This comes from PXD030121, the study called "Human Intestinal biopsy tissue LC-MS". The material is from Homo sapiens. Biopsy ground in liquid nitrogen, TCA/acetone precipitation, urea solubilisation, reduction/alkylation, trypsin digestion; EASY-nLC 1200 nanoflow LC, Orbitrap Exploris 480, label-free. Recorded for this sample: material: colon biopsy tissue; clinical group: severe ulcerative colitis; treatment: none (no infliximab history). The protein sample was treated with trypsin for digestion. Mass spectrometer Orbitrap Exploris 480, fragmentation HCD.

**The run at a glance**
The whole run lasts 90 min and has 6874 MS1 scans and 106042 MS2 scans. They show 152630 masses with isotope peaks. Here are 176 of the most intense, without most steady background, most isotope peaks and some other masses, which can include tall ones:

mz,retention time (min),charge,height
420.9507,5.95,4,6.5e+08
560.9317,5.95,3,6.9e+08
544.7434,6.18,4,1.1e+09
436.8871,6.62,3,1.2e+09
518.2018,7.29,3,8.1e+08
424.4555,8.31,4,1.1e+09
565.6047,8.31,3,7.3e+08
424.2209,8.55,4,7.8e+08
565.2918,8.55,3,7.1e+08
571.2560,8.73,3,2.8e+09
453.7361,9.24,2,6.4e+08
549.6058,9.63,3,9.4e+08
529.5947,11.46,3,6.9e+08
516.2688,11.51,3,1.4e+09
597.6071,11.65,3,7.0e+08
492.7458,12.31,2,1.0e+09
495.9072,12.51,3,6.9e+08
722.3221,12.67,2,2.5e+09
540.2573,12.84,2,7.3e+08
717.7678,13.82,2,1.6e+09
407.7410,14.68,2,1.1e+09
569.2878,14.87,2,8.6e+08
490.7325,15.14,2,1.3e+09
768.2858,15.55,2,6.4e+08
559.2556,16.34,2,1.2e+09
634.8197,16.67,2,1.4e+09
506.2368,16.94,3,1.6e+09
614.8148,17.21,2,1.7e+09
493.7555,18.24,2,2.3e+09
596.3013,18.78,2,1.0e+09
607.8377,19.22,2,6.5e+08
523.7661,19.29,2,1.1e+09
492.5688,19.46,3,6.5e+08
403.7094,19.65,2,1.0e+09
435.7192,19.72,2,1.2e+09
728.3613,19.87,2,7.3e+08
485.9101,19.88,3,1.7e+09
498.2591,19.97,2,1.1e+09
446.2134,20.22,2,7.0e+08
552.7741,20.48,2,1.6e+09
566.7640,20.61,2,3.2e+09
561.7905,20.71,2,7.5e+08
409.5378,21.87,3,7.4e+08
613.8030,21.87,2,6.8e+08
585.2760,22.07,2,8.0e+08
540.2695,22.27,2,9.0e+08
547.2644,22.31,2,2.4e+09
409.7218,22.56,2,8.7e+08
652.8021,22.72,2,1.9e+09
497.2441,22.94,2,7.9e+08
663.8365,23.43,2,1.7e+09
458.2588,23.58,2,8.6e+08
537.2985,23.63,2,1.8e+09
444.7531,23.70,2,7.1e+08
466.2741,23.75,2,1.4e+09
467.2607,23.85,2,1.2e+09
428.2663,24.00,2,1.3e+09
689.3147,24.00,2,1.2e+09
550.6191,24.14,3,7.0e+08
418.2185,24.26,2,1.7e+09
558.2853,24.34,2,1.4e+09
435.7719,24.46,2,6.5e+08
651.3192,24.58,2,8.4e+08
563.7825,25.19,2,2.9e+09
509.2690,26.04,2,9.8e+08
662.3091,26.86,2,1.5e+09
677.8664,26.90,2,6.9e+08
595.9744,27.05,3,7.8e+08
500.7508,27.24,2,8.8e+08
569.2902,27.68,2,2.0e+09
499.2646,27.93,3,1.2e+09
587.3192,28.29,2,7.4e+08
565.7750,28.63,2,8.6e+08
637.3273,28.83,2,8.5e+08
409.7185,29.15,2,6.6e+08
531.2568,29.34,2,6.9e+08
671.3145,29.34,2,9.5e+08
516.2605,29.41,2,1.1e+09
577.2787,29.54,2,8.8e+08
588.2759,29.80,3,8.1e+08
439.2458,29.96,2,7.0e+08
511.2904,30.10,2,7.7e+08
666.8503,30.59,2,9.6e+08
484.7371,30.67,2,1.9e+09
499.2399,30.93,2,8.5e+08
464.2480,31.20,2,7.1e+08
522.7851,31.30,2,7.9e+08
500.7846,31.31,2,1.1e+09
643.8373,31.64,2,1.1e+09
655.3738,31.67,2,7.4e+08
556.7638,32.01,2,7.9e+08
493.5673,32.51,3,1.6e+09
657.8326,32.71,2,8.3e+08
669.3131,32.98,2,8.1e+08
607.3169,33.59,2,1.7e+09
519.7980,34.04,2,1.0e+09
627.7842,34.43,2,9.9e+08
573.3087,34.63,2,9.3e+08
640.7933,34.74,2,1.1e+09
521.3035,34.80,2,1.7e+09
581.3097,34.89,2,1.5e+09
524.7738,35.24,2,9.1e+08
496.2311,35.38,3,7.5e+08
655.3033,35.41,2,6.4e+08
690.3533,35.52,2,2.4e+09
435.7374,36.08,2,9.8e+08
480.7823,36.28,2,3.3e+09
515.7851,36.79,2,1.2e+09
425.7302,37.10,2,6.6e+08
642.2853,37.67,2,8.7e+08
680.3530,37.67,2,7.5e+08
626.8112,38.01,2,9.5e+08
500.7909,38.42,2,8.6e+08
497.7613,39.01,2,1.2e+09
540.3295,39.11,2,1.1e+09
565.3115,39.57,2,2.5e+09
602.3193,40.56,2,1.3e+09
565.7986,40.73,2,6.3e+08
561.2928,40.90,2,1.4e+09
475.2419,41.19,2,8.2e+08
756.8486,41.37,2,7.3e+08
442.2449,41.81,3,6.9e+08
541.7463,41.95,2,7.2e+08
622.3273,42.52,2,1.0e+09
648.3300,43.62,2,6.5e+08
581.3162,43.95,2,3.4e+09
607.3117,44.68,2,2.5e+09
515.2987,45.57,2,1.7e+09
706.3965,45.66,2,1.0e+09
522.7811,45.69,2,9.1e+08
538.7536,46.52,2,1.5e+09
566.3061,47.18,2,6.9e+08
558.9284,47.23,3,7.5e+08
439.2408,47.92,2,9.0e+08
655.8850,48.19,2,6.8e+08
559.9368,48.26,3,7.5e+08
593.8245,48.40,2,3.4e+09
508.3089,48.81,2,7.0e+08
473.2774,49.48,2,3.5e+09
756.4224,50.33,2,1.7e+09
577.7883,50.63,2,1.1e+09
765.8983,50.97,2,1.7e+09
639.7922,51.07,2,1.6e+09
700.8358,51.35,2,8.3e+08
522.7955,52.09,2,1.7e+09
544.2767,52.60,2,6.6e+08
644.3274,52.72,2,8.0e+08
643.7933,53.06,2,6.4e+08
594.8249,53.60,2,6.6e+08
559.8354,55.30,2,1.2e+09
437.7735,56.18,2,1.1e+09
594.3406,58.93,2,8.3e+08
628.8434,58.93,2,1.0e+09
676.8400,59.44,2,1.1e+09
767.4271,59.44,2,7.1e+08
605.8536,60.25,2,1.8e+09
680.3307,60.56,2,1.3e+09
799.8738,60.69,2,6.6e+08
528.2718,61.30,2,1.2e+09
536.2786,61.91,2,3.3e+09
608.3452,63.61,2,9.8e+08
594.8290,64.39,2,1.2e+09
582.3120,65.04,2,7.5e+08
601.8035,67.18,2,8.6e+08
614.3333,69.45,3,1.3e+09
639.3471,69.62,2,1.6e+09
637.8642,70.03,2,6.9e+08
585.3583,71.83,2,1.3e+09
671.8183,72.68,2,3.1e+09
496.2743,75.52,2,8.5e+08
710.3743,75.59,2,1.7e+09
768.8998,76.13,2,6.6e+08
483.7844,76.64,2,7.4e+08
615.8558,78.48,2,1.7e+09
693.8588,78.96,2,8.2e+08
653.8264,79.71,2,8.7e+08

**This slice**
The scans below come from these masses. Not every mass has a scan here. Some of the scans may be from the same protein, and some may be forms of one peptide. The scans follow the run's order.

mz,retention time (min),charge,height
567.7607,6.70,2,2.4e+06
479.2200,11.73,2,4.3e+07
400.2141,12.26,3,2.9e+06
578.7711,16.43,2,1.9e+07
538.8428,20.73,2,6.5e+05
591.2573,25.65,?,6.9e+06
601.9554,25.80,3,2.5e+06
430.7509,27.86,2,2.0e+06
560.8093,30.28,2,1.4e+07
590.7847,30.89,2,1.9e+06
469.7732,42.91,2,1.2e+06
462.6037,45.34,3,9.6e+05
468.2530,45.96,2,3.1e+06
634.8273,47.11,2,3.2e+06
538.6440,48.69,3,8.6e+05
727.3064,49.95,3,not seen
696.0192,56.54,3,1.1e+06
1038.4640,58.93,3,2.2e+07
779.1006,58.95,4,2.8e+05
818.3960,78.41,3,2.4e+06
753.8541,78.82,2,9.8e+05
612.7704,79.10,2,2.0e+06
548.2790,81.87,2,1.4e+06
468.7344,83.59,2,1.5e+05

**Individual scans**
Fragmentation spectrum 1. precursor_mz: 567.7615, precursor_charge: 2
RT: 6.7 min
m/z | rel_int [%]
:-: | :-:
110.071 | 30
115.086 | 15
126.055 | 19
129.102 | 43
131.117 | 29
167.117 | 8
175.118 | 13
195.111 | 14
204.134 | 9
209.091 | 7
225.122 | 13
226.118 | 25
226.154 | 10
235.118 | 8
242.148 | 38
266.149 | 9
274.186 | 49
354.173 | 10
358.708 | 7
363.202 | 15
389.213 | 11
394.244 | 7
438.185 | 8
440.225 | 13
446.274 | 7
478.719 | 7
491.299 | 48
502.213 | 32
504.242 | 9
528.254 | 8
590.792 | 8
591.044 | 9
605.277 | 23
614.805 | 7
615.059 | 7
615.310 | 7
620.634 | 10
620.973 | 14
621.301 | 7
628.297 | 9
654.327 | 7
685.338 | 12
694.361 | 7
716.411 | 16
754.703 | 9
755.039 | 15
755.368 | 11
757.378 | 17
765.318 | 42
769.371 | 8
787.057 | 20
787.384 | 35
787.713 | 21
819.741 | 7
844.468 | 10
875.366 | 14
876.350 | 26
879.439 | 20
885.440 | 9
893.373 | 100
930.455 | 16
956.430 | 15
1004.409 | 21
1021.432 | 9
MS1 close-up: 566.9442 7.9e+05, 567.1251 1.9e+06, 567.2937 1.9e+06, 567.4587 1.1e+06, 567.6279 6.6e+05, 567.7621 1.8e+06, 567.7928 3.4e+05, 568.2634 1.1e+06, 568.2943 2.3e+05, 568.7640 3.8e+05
Call: IQQC[Carbamidomethyl]TDDVR (0.99)
From: Coactosin-like protein (COTL1, Q14019)
Labelled peaks:
* 175.118 = y1
* 274.186 = y2
* 389.213 = y3
* 504.242 = y4
* 765.318 = y6
* 893.373 = y7
* 1021.432 = y8
* 242.148 = b2
* 875.366 = y7-H2O
* 876.350 = y7-NH3
* 438.185 = y7-H2O++
* 1004.409 = y8-NH3
* 502.213 = y8-H2O++
* 225.122 = b2-NH3

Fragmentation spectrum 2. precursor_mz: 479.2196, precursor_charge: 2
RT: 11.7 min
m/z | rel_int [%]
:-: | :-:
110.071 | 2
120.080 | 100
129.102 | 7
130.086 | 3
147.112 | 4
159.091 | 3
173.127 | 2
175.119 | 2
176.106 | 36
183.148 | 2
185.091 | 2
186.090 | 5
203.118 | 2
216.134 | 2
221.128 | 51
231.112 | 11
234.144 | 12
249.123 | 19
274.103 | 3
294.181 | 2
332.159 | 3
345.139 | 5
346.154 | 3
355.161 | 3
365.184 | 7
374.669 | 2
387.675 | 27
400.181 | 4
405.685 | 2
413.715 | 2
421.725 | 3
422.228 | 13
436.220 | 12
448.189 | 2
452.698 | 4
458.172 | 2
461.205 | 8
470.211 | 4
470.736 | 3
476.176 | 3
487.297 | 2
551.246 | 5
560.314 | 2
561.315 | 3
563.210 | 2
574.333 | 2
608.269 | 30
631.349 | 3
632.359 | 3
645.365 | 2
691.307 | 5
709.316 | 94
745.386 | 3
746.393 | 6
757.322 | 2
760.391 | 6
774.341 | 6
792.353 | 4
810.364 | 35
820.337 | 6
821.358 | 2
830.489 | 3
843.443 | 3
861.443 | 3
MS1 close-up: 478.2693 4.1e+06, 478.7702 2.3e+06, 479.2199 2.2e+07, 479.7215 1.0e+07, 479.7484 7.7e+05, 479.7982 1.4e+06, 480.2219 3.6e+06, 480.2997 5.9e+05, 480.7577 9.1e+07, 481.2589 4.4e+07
Call: FTTGDAMSK (0.99)
From: Coactosin-like protein (COTL1, Q14019)
Labelled peaks:
* 147.112 = y1
* 234.144 = y2
* 365.184 = y3
* 436.220 = y4
* 551.246 = y5
* 608.269 = y6
* 709.316 = y7
* 355.161 = y7++
* 810.364 = y8
* 405.685 = y8++
* 249.123 = b2
* 129.102 = y1-H2O
* 130.086 = y1-NH3
* 216.134 = y2-H2O
* 691.307 = y7-H2O
* 346.154 = y7-H2O++
* 792.353 = y8-H2O
* 231.112 = b2-H2O
* 332.159 = b3-H2O
* 221.128 = a2
* 470.211 = precursor-H2O++
* 274.103 = int TGD
* 345.139 = int TGDA
* 120.080 = imm(F)

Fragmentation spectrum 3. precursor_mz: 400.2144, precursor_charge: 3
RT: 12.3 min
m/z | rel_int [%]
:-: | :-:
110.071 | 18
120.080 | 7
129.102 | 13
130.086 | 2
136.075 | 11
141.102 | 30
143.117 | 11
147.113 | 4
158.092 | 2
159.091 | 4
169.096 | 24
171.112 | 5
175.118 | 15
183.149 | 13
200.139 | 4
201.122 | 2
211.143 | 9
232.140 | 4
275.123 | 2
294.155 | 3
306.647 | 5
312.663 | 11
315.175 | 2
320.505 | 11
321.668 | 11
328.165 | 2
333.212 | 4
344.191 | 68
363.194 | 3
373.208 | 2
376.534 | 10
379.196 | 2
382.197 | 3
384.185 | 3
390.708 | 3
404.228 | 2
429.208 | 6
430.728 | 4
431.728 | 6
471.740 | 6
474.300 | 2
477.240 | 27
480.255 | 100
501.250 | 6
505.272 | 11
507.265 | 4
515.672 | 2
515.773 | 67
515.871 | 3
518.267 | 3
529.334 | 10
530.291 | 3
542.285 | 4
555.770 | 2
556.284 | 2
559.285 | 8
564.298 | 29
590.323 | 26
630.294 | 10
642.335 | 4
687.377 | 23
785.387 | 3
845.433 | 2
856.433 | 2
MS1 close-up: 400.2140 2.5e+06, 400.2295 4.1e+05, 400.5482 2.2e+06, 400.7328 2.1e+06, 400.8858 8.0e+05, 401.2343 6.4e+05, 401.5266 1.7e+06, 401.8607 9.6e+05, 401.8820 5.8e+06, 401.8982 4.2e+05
Call: APAPFRPASER (0.99)
From: 182 kDa tankyrase-1-binding protein (TNKS1BP1, Q9C0C2)
Labelled peaks:
* 175.118 = y1
* 559.285 = y5
* 431.728 = y7++
* 480.255 = y8++
* 320.505 = y8+++
* 515.773 = y9++
* 564.298 = y10++
* 376.534 = y10+++
* 169.096 = b2
* 158.092 = y1-NH3
* 471.740 = y8-NH3++
* 507.265 = y9-NH3++
* 141.102 = a2
* 120.080 = imm(F)

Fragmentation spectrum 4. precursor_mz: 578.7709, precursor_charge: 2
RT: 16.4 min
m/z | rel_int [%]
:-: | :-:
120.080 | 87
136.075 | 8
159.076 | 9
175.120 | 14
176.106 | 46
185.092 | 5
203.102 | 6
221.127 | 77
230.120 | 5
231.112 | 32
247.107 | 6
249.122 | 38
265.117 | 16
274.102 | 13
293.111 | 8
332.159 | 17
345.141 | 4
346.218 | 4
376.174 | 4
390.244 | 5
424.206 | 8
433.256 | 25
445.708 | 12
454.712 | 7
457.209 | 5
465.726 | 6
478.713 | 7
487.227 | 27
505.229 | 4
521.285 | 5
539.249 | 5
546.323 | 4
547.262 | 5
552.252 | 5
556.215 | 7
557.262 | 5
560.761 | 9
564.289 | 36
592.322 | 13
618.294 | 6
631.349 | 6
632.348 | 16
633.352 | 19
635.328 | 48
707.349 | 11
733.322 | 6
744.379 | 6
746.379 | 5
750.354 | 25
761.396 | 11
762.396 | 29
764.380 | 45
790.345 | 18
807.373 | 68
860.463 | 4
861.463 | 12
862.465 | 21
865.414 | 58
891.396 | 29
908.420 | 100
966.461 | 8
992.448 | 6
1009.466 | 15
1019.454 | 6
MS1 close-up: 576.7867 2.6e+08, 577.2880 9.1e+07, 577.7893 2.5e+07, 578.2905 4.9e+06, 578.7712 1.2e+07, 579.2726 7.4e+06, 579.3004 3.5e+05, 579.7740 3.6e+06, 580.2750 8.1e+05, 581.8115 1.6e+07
Relative to scan 2, the neutral mass is about 199.10 Da heavier. Recurring here: that scan's b2. Shifted by that mass: that scan's y1 to 346.218 (y2 here), y3 to 564.289 (y4 here), y4 to 635.328 (y5 here), y5 to 750.354 (y6 here), y6 to 807.373 (y7 here).
Call: FTTGDAMSK[Carbamyl]R (0.85)
From: Coactosin-like protein (COTL1, Q14019)
Labelled peaks:
* 175.120 = y1
* 346.218 = y2
* 564.289 = y4
* 635.328 = y5
* 750.354 = y6
* 807.373 = y7
* 908.420 = y8
* 454.712 = y8++
* 1009.466 = y9
* 249.122 = b2
* 547.262 = y4-NH3
* 618.294 = y5-NH3
* 733.322 = y6-NH3
* 790.345 = y7-NH3
* 891.396 = y8-NH3
* 445.708 = y8-H2O++
* 992.448 = y9-NH3
* 231.112 = b2-H2O
* 332.159 = b3-H2O
* 221.127 = a2
* 159.076 = int TG
* 185.092 = int TT-H2O
* 203.102 = int TT
* 274.102 = int TGD
* 345.141 = int TGDA
* 120.080 = imm(F)

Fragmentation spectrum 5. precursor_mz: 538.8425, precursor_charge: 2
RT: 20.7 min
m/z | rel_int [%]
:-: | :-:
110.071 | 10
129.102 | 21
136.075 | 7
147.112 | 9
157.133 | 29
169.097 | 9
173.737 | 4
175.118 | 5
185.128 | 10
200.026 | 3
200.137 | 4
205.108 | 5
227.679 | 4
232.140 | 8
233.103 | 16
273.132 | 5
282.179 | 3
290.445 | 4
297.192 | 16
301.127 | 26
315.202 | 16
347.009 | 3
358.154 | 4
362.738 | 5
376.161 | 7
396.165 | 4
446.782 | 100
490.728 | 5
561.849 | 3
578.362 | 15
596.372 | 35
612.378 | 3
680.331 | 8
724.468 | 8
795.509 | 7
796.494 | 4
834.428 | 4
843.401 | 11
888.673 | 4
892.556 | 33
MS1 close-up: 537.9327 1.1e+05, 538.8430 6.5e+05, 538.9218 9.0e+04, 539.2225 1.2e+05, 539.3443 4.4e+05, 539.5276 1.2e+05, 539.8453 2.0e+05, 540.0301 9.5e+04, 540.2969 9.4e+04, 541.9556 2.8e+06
Call: ALPAKPALPAK (0.99)
From: 182 kDa tankyrase-1-binding protein (TNKS1BP1, Q9C0C2)
Labelled peaks:
* 147.112 = y1
* 315.202 = y3
* 596.372 = y6
* 724.468 = y7
* 362.738 = y7++
* 795.509 = y8
* 892.556 = y9
* 446.782 = y9++
* 185.128 = b2
* 282.179 = b3
* 578.362 = b6
* 129.102 = y1-H2O
* 200.137 = y2-H2O
* 297.192 = y3-H2O
* 157.133 = a2
* 169.097 = int PA

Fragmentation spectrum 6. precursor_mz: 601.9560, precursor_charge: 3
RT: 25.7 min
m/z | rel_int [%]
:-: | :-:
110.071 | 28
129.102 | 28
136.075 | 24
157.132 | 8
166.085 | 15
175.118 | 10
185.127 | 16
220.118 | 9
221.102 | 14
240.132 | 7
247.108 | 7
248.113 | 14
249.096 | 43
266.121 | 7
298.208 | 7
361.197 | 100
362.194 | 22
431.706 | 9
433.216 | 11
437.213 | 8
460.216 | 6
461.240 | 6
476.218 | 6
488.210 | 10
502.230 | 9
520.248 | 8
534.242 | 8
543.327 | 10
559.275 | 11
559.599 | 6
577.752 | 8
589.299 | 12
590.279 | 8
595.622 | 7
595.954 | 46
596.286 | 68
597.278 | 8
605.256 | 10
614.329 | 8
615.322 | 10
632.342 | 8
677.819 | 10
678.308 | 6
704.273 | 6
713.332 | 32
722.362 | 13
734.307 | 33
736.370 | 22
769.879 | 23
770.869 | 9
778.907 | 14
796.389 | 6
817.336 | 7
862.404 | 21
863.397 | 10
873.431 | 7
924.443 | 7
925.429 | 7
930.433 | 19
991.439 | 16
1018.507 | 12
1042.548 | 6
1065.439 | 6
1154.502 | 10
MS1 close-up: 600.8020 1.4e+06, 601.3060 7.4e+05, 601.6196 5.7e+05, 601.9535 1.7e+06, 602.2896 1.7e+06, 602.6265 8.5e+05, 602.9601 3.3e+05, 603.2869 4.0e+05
Call: QHLASIYEKEEDWR (0.99)
From: COP9 signalosome complex subunit 4 (COPS4, Q9BT78)
Labelled peaks:
* 175.118 = y1
* 361.197 = y2
* 476.218 = y3
* 605.256 = y4
* 734.307 = y5
* 862.404 = y6
* 431.706 = y6++
* 991.439 = y7
* 1154.502 = y8
* 577.752 = y8++
* 677.819 = y10++
* 713.332 = y11++
* 769.879 = y12++
* 559.275 = y13+++
* 266.121 = b2
* 248.113 = b2-H2O
* 249.096 = b2-NH3
* 433.216 = b4-NH3
* 520.248 = b5-NH3
* 632.342 = b6-H2O
* 796.389 = b7-NH3
* 924.443 = b8-H2O
* 925.429 = b8-NH3
* 595.954 = precursor-H2O+++
* 596.286 = precursor-NH3+++
* 157.132 = int LA-CO
* 185.127 = int LA
* 110.071 = imm(H)
* 136.075 = imm(Y)

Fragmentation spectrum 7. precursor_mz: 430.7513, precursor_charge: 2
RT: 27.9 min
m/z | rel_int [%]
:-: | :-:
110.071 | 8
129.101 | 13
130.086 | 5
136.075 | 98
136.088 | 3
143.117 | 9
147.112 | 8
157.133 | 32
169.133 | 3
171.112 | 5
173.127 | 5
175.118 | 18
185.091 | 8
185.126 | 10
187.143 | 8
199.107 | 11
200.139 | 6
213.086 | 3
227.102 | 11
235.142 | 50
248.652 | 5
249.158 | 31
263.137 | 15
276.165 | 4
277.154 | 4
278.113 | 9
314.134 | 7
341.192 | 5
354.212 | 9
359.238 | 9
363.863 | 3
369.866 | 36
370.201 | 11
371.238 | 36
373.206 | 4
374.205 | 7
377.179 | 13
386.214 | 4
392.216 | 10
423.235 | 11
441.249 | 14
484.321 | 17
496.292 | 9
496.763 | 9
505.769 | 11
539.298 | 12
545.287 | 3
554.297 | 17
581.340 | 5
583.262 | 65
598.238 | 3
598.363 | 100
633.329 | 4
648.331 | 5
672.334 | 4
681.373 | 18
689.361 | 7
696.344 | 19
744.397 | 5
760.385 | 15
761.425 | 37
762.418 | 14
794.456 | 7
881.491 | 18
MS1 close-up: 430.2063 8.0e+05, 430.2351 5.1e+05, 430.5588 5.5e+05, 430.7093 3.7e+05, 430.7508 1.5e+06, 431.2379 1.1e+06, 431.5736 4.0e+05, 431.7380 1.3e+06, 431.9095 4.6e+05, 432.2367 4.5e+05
Call: VYNIPVR (0.99)
From: B-cell linker protein (BLNK, Q8WV28)
Labelled peaks:
* 175.118 = y1
* 371.238 = y3
* 484.321 = y4
* 598.363 = y5
* 761.425 = y6
* 263.137 = b2
* 377.179 = b3
* 354.212 = y3-NH3
* 581.340 = y5-NH3
* 744.397 = y6-NH3
* 235.142 = a2
* 278.113 = int YN
* 136.075 = imm(Y)

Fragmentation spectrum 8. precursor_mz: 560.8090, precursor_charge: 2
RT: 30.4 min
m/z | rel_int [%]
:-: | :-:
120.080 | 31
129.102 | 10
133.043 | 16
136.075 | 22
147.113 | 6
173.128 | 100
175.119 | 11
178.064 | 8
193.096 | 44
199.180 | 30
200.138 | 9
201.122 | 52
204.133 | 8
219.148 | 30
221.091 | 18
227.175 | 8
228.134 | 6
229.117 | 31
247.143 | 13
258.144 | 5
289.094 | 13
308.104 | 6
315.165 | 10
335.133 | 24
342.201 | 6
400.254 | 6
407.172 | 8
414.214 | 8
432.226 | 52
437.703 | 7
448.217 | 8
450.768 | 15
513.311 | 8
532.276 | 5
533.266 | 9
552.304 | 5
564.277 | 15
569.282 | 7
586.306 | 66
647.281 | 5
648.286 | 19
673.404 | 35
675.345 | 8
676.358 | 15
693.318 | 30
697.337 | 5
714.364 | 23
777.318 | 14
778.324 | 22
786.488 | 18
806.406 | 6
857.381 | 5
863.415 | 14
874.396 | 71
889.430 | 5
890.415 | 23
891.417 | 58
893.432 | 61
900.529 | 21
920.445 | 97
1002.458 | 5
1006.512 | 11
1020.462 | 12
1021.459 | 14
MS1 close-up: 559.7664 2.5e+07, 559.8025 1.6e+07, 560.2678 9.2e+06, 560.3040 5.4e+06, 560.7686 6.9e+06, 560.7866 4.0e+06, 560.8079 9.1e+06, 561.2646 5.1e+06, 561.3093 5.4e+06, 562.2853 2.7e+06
Call: GYNLLKPMGK (0.99)
From: Synaptic vesicle membrane protein VAT-1 homolog (VAT1, Q99536)
Labelled peaks:
* 147.113 = y1
* 204.133 = y2
* 432.226 = y4
* 673.404 = y6
* 786.488 = y7
* 900.529 = y8
* 450.768 = y8++
* 221.091 = b2
* 335.133 = b3
* 448.217 = b4
* 129.102 = y1-H2O
* 414.214 = y4-H2O
* 193.096 = a2
* 136.075 = imm(Y)

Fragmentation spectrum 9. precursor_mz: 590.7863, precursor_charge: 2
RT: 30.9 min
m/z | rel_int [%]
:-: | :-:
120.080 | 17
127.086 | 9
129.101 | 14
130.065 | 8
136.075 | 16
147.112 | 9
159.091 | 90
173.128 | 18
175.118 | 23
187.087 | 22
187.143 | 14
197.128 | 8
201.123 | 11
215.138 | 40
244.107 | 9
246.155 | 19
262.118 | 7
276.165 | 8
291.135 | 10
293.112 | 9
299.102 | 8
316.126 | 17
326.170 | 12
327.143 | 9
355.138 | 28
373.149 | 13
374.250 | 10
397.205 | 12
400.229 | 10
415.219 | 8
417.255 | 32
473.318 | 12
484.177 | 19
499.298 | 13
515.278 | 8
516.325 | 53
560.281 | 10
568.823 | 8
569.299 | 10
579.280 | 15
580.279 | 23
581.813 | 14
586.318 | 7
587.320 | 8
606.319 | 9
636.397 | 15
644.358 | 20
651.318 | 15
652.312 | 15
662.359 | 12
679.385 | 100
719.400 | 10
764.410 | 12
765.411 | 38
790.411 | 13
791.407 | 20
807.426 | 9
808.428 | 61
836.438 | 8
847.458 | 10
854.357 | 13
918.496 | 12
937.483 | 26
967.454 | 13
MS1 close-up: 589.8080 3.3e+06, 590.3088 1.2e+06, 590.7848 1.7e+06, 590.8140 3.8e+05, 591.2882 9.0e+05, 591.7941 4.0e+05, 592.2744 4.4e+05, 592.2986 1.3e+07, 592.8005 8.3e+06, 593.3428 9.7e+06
Call: EGWEYVK[Carbamyl]AR (0.90)
From: MICOS complex subunit MIC13 (MICOS13, Q5XKP0)
Labelled peaks:
* 175.118 = y1
* 246.155 = y2
* 417.255 = y3
* 516.325 = y4
* 679.385 = y5
* 808.428 = y6
* 373.149 = b3
* 400.229 = y3-NH3
* 499.298 = y4-NH3
* 662.359 = y5-NH3
* 790.411 = y6-H2O
* 791.407 = y6-NH3
* 355.138 = b3-H2O
* 484.177 = b4-H2O
* 244.107 = int GW
* 293.112 = int EY
* 316.126 = int WE
* 136.075 = imm(Y)
* 159.091 = imm(W)

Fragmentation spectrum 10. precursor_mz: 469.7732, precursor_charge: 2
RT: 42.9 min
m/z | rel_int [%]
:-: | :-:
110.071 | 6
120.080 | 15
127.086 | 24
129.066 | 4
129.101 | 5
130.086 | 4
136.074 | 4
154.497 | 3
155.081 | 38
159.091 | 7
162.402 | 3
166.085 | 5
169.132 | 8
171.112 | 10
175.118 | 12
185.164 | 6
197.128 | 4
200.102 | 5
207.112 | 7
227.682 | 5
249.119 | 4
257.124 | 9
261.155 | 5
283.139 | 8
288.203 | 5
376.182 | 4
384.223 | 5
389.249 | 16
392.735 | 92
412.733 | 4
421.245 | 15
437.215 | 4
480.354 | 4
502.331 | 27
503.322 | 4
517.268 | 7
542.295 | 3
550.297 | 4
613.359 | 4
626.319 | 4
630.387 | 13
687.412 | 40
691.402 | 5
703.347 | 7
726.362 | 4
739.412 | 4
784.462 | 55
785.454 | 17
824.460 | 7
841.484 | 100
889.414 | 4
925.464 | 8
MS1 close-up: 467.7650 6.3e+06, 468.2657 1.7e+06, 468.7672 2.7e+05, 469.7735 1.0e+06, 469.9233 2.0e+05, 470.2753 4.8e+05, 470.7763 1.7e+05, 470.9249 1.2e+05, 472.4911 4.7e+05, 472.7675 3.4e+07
Call: PGPGQLTLR (0.99)
From: Synaptic vesicle membrane protein VAT-1 homolog (VAT1, Q99536)
Labelled peaks:
* 175.118 = y1
* 288.203 = y2
* 389.249 = y3
* 502.331 = y4
* 630.387 = y5
* 687.412 = y6
* 784.462 = y7
* 392.735 = y7++
* 841.484 = y8
* 421.245 = y8++
* 155.081 = b2
* 437.215 = b5
* 550.297 = b6
* 613.359 = y5-NH3
* 384.223 = y7-NH3++
* 824.460 = y8-NH3
* 412.733 = y8-NH3++
* 127.086 = a2
* 283.139 = int PGQ

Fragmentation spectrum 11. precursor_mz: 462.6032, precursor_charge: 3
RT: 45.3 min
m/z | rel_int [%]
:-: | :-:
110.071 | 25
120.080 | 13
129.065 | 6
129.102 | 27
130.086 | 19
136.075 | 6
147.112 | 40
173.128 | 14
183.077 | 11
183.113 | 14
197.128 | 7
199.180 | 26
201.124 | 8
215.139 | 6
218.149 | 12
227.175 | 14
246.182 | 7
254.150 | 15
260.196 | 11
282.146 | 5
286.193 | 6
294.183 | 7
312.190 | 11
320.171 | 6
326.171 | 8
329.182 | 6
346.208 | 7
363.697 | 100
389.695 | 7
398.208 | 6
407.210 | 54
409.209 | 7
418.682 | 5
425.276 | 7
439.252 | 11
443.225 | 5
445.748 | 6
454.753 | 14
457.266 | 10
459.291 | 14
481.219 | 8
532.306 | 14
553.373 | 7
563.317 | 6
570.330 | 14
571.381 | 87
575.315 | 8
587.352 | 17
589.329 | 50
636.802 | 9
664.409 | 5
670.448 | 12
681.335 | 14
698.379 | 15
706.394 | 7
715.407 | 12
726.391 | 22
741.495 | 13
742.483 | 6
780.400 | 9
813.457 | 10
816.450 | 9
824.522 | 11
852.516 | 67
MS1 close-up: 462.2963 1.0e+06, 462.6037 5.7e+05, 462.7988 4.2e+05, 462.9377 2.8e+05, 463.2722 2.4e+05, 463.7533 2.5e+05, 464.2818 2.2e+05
Call: IIETLTQQLQAK (0.99)
From: Prefoldin subunit 2 (PFDN2, Q9UHV9)
Labelled peaks:
* 147.112 = y1
* 218.149 = y2
* 346.208 = y3
* 459.291 = y4
* 587.352 = y5
* 294.183 = y5++
* 715.407 = y6
* 816.450 = y7
* 227.175 = b2
* 457.266 = b4
* 129.102 = y1-H2O
* 130.086 = y1-NH3
* 201.124 = y2-NH3
* 329.182 = y3-NH3
* 570.330 = y5-NH3
* 698.379 = y6-NH3
* 439.252 = b4-H2O
* 199.180 = a2

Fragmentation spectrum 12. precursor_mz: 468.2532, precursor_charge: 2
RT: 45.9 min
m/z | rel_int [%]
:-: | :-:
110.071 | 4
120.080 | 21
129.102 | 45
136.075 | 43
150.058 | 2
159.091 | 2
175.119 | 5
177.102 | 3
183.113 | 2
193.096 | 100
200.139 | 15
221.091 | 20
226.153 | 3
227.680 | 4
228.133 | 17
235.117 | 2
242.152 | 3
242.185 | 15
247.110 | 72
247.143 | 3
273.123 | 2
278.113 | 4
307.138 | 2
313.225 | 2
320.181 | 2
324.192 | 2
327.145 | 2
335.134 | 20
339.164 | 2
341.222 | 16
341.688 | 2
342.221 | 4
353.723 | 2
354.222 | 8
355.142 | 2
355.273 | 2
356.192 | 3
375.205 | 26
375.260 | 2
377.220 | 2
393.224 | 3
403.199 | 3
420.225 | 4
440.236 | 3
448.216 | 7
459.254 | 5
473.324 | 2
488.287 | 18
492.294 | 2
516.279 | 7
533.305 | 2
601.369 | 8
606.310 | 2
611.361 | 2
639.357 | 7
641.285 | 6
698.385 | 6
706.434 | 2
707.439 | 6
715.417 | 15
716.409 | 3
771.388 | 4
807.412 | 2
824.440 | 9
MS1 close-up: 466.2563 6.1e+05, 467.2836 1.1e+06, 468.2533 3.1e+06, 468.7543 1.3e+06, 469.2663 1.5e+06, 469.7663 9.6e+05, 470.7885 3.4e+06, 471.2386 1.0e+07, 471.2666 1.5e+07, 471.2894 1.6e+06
Relative to scan 8, the neutral mass is about 185.11 Da lighter. The peaks in common include scan 8's b2, b3 and b4. Moved by the same mass: that scan's y4 to 247.110 (y2 here), y6 to 488.287 (y4 here), y7 to 601.369 (y5 here), y8 to 715.417 (y6 here).
Call: GYNLLKPM (0.99)
From: Synaptic vesicle membrane protein VAT-1 homolog (VAT1, Q99536)
Labelled peaks:
* 150.058 = y1
* 247.110 = y2
* 375.205 = y3
* 488.287 = y4
* 601.369 = y5
* 715.417 = y6
* 221.091 = b2
* 335.134 = b3
* 448.216 = b4
* 698.385 = y6-NH3
* 193.096 = a2
* 307.138 = a3
* 420.225 = a4
* 459.254 = precursor-H2O++
* 200.139 = int NL-CO
* 226.153 = int KP
* 228.133 = int NL
* 242.185 = int LK
* 278.113 = int YN
* 136.075 = imm(Y)

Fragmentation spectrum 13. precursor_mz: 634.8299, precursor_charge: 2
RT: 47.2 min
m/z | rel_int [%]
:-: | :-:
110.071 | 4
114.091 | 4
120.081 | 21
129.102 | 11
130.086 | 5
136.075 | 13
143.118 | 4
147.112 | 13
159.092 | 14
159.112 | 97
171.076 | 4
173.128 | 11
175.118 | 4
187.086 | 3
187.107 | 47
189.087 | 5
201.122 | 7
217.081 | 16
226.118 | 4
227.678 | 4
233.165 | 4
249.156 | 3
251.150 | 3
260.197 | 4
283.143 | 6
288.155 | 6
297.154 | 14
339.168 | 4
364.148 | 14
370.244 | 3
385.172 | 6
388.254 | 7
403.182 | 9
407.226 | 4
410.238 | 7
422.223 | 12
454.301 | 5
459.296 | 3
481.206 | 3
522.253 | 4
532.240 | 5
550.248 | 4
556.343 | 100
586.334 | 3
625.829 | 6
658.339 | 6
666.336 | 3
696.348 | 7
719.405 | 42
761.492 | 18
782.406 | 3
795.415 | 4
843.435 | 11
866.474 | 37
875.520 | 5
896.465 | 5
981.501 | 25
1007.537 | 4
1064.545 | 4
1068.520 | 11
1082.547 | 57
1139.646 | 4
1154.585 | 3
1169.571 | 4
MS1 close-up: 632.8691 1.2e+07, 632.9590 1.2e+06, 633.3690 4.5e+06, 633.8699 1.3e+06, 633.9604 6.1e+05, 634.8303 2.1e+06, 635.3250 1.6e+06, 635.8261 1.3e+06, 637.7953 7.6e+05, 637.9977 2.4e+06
Call: SVTDFYPAQIK (0.99)
From: HLA class II histocompatibility antigen, DQ beta 1 chain (HLA-DQB1, P01920) (or a close relative)
Labelled peaks:
* 147.112 = y1
* 260.197 = y2
* 388.254 = y3
* 459.296 = y4
* 556.343 = y5
* 719.405 = y6
* 866.474 = y7
* 981.501 = y8
* 1082.547 = y9
* 187.107 = b2
* 288.155 = b3
* 403.182 = b4
* 550.248 = b5
* 129.102 = y1-H2O
* 130.086 = y1-NH3
* 370.244 = y3-H2O
* 1064.545 = y9-H2O
* 385.172 = b4-H2O
* 532.240 = b5-H2O
* 159.112 = a2
* 522.253 = a5
* 173.128 = int VT-CO
* 189.087 = int TD-CO
* 201.122 = int VT
* 217.081 = int TD
* 297.154 = int PAQ
* 364.148 = int TDF
* 410.238 = int PAQI
* 120.081 = imm(F)
* 136.075 = imm(Y)

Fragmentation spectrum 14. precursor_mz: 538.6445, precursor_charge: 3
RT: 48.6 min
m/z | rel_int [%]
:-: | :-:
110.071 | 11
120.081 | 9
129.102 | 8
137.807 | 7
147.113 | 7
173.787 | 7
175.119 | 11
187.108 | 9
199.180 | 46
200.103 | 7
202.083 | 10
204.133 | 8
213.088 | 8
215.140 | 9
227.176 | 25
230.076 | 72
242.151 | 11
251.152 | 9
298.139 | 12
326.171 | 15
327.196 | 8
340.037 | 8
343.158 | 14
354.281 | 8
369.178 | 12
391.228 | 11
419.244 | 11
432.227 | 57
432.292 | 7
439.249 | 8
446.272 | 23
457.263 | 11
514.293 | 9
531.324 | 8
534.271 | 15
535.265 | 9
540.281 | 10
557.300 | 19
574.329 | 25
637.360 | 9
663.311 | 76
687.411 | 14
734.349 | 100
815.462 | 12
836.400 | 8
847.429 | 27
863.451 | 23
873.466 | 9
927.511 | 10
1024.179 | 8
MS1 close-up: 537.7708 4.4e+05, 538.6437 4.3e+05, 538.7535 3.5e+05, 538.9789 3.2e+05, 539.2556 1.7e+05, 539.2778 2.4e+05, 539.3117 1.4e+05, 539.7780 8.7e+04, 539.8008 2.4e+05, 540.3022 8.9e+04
Relative to scan 11, this peptide measures about 228.12 Da heavier. The peaks in common include that scan's b2, b4 and y1. Shifted by that mass: scan 11's y2 to 446.272 (y4 here), y3 to 574.329 (y5 here), y4 to 687.411 (y6 here), y5 to 815.462 (y7 here).
Call: IIETLTQQLQAK[Carbamyl]GK (0.90)
From: Prefoldin subunit 2 (PFDN2, Q9UHV9)
Labelled peaks:
* 147.113 = y1
* 204.133 = y2
* 446.272 = y4
* 574.329 = y5
* 687.411 = y6
* 815.462 = y7
* 227.176 = b2
* 457.263 = b4
* 927.511 = b8
* 129.102 = y1-H2O
* 187.108 = y2-NH3
* 557.300 = y5-NH3
* 439.249 = b4-H2O
* 199.180 = a2

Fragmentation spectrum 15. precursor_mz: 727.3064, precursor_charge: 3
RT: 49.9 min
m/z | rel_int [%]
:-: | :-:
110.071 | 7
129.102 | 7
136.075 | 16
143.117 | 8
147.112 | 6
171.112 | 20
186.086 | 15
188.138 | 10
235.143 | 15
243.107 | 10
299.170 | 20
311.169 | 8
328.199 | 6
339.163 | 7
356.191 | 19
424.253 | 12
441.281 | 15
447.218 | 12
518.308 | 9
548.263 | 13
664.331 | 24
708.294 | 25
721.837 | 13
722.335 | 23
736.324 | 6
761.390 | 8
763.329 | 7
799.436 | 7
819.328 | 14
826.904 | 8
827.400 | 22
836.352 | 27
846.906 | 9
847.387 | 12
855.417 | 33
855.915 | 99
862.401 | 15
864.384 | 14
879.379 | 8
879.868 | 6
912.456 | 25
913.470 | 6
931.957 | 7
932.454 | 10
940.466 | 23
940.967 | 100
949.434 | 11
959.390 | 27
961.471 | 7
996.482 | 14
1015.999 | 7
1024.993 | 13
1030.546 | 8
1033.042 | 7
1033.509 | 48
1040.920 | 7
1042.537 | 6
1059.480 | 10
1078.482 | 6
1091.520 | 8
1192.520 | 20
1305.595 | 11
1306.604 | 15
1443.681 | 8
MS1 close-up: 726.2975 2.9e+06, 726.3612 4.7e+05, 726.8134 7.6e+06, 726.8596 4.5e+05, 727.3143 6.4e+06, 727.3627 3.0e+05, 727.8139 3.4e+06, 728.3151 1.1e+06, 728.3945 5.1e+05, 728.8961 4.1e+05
Call: not identified
Seems to contain ions of: LGQGIGPIHLNEIQC[Carbamidomethyl]TGNEK (3+, m/z 726.70): y1 147.112, b2 171.112, b3 299.170, b4 356.191, y4 447.218, y6 708.294, y7 836.352, y9 1078.482, y10 1192.520

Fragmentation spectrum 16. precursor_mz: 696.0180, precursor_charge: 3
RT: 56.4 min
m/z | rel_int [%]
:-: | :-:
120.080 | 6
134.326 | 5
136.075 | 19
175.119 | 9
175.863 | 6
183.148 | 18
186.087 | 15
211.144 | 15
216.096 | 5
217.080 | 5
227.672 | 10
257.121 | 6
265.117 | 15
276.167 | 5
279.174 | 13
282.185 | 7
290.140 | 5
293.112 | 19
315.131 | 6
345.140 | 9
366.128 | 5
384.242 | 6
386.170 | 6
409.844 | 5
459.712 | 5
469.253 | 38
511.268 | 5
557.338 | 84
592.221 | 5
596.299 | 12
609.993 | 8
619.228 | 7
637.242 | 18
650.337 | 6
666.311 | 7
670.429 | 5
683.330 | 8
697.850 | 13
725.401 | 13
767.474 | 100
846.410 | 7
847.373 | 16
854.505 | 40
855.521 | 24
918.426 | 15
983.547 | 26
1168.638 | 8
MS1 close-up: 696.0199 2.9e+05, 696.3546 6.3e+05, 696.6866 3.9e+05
Call: YESQEPLAGQESPLPLATR (0.99)
From: 182 kDa tankyrase-1-binding protein (TNKS1BP1, Q9C0C2)
Labelled peaks:
* 175.119 = y1
* 276.167 = y2
* 557.338 = y5
* 279.174 = y5++
* 670.429 = y6
* 767.474 = y7
* 384.242 = y7++
* 854.505 = y8
* 983.547 = y9
* 1168.638 = y11
* 725.401 = y14++
* 293.112 = b2
* 637.242 = b5
* 847.373 = b7
* 918.426 = b8
* 619.228 = b5-H2O
* 265.117 = a2
* 183.148 = int PL-CO
* 186.087 = int GQ
* 211.144 = int PL
* 216.096 = int SQ
* 217.080 = int ES
* 315.131 = int GQE
* 345.140 = int ESQ
* 596.299 = int PLAGQE
* 136.075 = imm(Y)

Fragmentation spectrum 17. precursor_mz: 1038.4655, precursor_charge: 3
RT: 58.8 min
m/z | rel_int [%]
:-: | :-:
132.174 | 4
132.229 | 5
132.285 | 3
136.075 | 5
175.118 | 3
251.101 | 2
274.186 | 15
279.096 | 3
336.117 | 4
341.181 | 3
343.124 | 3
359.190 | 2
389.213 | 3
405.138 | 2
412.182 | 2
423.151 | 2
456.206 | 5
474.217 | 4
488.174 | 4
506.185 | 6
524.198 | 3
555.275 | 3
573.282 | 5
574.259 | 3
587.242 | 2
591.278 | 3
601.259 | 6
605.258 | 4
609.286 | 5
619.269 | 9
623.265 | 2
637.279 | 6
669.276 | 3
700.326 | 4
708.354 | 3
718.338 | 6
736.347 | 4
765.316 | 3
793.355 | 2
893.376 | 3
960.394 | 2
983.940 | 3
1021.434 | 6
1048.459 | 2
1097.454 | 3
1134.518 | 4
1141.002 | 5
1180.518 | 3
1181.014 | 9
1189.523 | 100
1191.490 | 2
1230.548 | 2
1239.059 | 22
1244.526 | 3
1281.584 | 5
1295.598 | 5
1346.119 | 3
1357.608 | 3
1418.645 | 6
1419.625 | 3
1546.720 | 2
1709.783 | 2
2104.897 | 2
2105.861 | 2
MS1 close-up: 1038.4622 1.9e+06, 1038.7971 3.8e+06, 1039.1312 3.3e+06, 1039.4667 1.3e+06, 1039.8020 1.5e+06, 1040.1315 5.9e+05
Against scan 1, the neutral mass is about 1978.87 Da heavier. The peaks in common include scan 1's y1, y2, y3, y6, y7 and y8.
Call: YDGSTIVPGEQGAEYQHFIQQC[Carbamidomethyl]TDDVR (0.99)
From: Coactosin-like protein (COTL1, Q14019)
Labelled peaks:
* 175.118 = y1
* 274.186 = y2
* 389.213 = y3
* 765.316 = y6
* 893.376 = y7
* 1021.434 = y8
* 1134.518 = y9
* 1281.584 = y10
* 1418.645 = y11
* 983.940 = y16++
* 1141.002 = y19++
* 1189.523 = y20++
* 1239.059 = y21++
* 1295.598 = y22++
* 1346.119 = y23++
* 279.096 = b2
* 336.117 = b3
* 423.151 = b4
* 524.198 = b5
* 637.279 = b6
* 736.347 = b7
* 1180.518 = y20-H2O++
* 1181.014 = y20-NH3++
* 1230.548 = y21-NH3++
* 405.138 = b4-H2O
* 506.185 = b5-H2O
* 619.269 = b6-H2O
* 718.338 = b7-H2O
* 251.101 = a2
* 609.286 = a6
* 708.354 = a7
* 359.190 = int GSTI
* 412.182 = int PGEQ
* 136.075 = imm(Y)

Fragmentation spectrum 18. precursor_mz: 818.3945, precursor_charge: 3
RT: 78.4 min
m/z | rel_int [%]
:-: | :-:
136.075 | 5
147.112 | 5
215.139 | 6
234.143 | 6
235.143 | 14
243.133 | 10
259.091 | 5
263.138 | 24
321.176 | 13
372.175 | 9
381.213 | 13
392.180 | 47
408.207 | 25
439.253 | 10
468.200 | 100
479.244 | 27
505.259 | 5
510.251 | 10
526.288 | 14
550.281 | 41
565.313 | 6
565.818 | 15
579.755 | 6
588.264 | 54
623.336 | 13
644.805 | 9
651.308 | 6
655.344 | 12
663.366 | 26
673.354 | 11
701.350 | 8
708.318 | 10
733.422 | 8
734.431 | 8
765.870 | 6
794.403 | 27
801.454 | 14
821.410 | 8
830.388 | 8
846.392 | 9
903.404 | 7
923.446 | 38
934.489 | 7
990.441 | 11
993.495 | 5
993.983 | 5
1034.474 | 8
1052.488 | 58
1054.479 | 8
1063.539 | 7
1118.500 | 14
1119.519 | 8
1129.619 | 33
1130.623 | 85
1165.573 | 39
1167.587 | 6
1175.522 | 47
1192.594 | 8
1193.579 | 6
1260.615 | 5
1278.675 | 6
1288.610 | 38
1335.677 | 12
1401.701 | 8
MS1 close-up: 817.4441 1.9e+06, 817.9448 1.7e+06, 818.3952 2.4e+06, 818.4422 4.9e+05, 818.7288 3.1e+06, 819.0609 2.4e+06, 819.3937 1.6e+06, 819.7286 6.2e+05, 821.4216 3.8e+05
Call: C[Pyro-carbamidomethyl]PARPPPSGSQGLLEEMLAASSSK (0.70)
From: 182 kDa tankyrase-1-binding protein (TNKS1BP1, Q9C0C2), if the peptide is right
Labelled peaks:
* 147.112 = y1
* 234.143 = y2
* 321.176 = y3
* 408.207 = y4
* 479.244 = y5
* 550.281 = y6
* 663.366 = y7
* 794.403 = y8
* 923.446 = y9
* 1052.488 = y10
* 1165.573 = y11
* 1335.677 = y13
* 993.495 = y20++
* 468.200 = b4
* 846.392 = b8
* 903.404 = b9
* 990.441 = b10
* 1118.500 = b11
* 1175.522 = b12
* 588.264 = b12++
* 1288.610 = b13
* 644.805 = b13++
* 1401.701 = b14
* 701.350 = b14++
* 765.870 = b15++
* 830.388 = b16++
* 1034.474 = y10-H2O
* 579.755 = b12-NH3++
* 1260.615 = a13
* 215.139 = int LE-CO
* 243.133 = int LE
* 259.091 = int EE
* 372.175 = int LEE

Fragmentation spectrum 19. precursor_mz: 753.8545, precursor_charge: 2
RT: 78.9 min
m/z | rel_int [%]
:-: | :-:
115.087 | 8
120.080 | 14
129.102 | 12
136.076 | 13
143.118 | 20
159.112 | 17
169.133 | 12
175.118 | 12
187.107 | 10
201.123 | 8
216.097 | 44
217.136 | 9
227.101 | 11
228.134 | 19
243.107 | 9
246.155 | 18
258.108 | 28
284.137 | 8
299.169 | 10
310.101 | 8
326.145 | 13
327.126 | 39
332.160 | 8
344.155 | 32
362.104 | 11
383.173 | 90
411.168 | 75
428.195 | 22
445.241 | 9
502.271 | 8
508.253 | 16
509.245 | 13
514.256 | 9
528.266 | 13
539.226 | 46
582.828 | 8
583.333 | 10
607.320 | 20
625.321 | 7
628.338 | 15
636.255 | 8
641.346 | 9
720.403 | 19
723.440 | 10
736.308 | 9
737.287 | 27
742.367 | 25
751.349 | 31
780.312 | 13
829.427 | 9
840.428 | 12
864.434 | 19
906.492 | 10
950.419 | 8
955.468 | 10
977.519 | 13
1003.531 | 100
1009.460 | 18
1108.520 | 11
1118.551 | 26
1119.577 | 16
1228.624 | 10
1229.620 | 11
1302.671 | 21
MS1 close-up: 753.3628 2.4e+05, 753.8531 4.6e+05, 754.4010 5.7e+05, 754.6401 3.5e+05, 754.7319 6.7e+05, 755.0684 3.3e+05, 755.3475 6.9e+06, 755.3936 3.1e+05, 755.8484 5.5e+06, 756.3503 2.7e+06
Call: AADMDPWLVFDAR (0.99)
From: UPF0696 protein C11orf68 (C11orf68, Q9H3H3)
Labelled peaks:
* 175.118 = y1
* 246.155 = y2
* 508.253 = y4
* 607.320 = y5
* 720.403 = y6
* 906.492 = y7
* 1003.531 = y8
* 502.271 = y8++
* 1118.551 = y9
* 258.108 = b3
* 344.155 = y3-NH3
* 115.087 = a2
* 362.104 = int DMD
* 120.080 = imm(F)

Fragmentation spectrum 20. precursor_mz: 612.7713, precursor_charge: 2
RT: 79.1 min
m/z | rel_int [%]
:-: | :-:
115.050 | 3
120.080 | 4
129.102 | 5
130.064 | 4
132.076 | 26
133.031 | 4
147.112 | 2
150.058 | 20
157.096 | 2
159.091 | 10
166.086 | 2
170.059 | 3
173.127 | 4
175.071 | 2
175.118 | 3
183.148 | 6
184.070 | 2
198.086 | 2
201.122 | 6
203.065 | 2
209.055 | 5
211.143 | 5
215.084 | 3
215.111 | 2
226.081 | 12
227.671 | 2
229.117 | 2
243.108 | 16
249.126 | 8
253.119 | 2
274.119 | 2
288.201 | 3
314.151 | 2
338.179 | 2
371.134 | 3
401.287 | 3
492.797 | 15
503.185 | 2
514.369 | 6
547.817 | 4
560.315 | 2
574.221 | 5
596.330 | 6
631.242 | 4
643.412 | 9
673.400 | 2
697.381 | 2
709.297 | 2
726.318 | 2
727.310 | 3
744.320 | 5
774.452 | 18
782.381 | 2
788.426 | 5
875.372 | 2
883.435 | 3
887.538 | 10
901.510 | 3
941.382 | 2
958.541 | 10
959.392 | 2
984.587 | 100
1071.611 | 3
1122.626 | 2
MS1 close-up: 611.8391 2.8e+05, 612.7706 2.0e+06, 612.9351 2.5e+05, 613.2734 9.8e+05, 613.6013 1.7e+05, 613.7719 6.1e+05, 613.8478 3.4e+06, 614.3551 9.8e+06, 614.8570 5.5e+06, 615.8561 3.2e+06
Call: DSWNAGIMTVM (0.99)
From: MICOS complex subunit MIC13 (MICOS13, Q5XKP0)
Labelled peaks:
* 150.058 = y1
* 249.126 = y2
* 203.065 = b2
* 503.185 = b4
* 574.221 = b5
* 631.242 = b6
* 744.320 = b7
* 875.372 = b8
* 371.134 = b3-H2O
* 726.318 = b7-H2O
* 727.310 = b7-NH3
* 959.392 = b9-NH3
* 175.071 = a2
* 159.091 = imm(W)

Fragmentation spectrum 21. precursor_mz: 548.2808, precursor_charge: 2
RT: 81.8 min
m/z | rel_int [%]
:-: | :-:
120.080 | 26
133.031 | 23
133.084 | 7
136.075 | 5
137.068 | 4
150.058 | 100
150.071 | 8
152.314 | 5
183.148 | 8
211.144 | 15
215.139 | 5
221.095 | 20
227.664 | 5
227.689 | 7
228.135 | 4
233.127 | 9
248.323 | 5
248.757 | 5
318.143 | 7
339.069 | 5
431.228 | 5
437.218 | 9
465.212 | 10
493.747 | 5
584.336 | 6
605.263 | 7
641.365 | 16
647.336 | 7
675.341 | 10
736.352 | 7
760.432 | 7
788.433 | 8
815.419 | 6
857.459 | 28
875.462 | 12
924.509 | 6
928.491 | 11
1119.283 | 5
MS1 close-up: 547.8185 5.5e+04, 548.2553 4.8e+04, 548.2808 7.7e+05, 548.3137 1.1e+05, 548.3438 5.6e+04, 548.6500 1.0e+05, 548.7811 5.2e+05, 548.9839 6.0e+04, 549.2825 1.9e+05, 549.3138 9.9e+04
Call: LPLPYGFSAM (0.99)
From: Protein phosphatase 1G (PPM1G, O15355)
Labelled peaks:
* 150.058 = y1
* 221.095 = y2
* 211.144 = b2
* 584.336 = b5
* 641.365 = b6
* 788.433 = b7
* 875.462 = b8
* 857.459 = b8-H2O
* 928.491 = b9-H2O
* 183.148 = a2
* 760.432 = a7
* 318.143 = int PYG
* 431.228 = int LPYG
* 465.212 = int PYGF
* 120.080 = imm(F)
* 136.075 = imm(Y)

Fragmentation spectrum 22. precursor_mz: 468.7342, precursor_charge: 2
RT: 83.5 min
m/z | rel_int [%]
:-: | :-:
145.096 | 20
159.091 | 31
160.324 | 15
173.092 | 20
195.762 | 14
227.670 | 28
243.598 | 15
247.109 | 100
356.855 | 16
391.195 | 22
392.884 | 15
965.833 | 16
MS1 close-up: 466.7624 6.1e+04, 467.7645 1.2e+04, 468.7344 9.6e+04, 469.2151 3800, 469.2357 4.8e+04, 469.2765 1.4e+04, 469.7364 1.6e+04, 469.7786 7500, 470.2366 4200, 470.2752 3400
Call: TAAFIWPM (0.65)
From: ATP-dependent RNA helicase DDX42 (DDX42, Q86XP3), if the peptide is right
Labelled peaks:
* 247.109 = y2
* 173.092 = b2
* 391.195 = b4
* 145.096 = a2
* 159.091 = imm(W)

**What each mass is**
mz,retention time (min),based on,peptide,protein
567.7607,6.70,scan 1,IQQC[Carbamidomethyl]TDDVR,COTL1
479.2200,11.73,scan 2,FTTGDAMSK,COTL1
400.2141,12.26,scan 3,APAPFRPASER,TNKS1BP1
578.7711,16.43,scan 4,FTTGDAMSK[Carbamyl]R,COTL1
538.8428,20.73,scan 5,ALPAKPALPAK,TNKS1BP1
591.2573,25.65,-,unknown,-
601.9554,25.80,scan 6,QHLASIYEKEEDWR,COPS4
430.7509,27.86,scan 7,VYNIPVR,BLNK
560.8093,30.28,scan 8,GYNLLKPMGK,VAT1
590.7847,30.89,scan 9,EGWEYVK[Carbamyl]AR,MICOS13
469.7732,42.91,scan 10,PGPGQLTLR,VAT1
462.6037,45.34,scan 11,IIETLTQQLQAK,PFDN2
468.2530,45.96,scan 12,GYNLLKPM,VAT1
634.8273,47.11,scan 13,SVTDFYPAQIK,HLA-DQB1 (or a close relative)
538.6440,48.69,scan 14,IIETLTQQLQAK[Carbamyl]GK,PFDN2
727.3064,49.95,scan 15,unknown,-
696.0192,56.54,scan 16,YESQEPLAGQESPLPLATR,TNKS1BP1
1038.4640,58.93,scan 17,YDGSTIVPGEQGAEYQHFIQQC[Carbamidomethyl]TDDVR,COTL1
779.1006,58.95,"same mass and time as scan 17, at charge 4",YDGSTIVPGEQGAEYQHFIQQC[Carbamidomethyl]TDDVR,COTL1
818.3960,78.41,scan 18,C[Pyro-carbamidomethyl]PARPPPSGSQGLLEEMLAASSSK (uncertain),"TNKS1BP1, if the peptide is right"
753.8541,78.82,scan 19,AADMDPWLVFDAR,C11orf68
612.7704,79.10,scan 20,DSWNAGIMTVM,MICOS13
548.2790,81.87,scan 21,LPLPYGFSAM,PPM1G
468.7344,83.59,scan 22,TAAFIWPM (uncertain),"DDX42, if the peptide is right"

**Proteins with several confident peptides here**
- Scans 1, 2, 4 and 17: 4 peptides of Coactosin-like protein (COTL1, Q14019). These scans cover residues 31-57 and 64-73 of its 142 residues.
- Scans 3, 5 and 16: 3 peptides of 182 kDa tankyrase-1-binding protein (TNKS1BP1, Q9C0C2). These scans cover residues 46-56, 145-155 and 590-608 of its 1729 residues. Scan 18 may belong here too.
- Scans 8, 10 and 12: 3 peptides of Synaptic vesicle membrane protein VAT-1 homolog (VAT1, Q99536). These scans cover residues 74-82 and 272-281 of its 393 residues.
- Scans 9 and 20: 2 peptides of MICOS complex subunit MIC13 (MICOS13, Q5XKP0). These scans cover residues 82-92 and 108-116 of its 118 residues.
- Scans 11 and 14: 2 peptides of Prefoldin subunit 2 (PFDN2, Q9UHV9). These scans cover residues 100-113 of its 154 residues.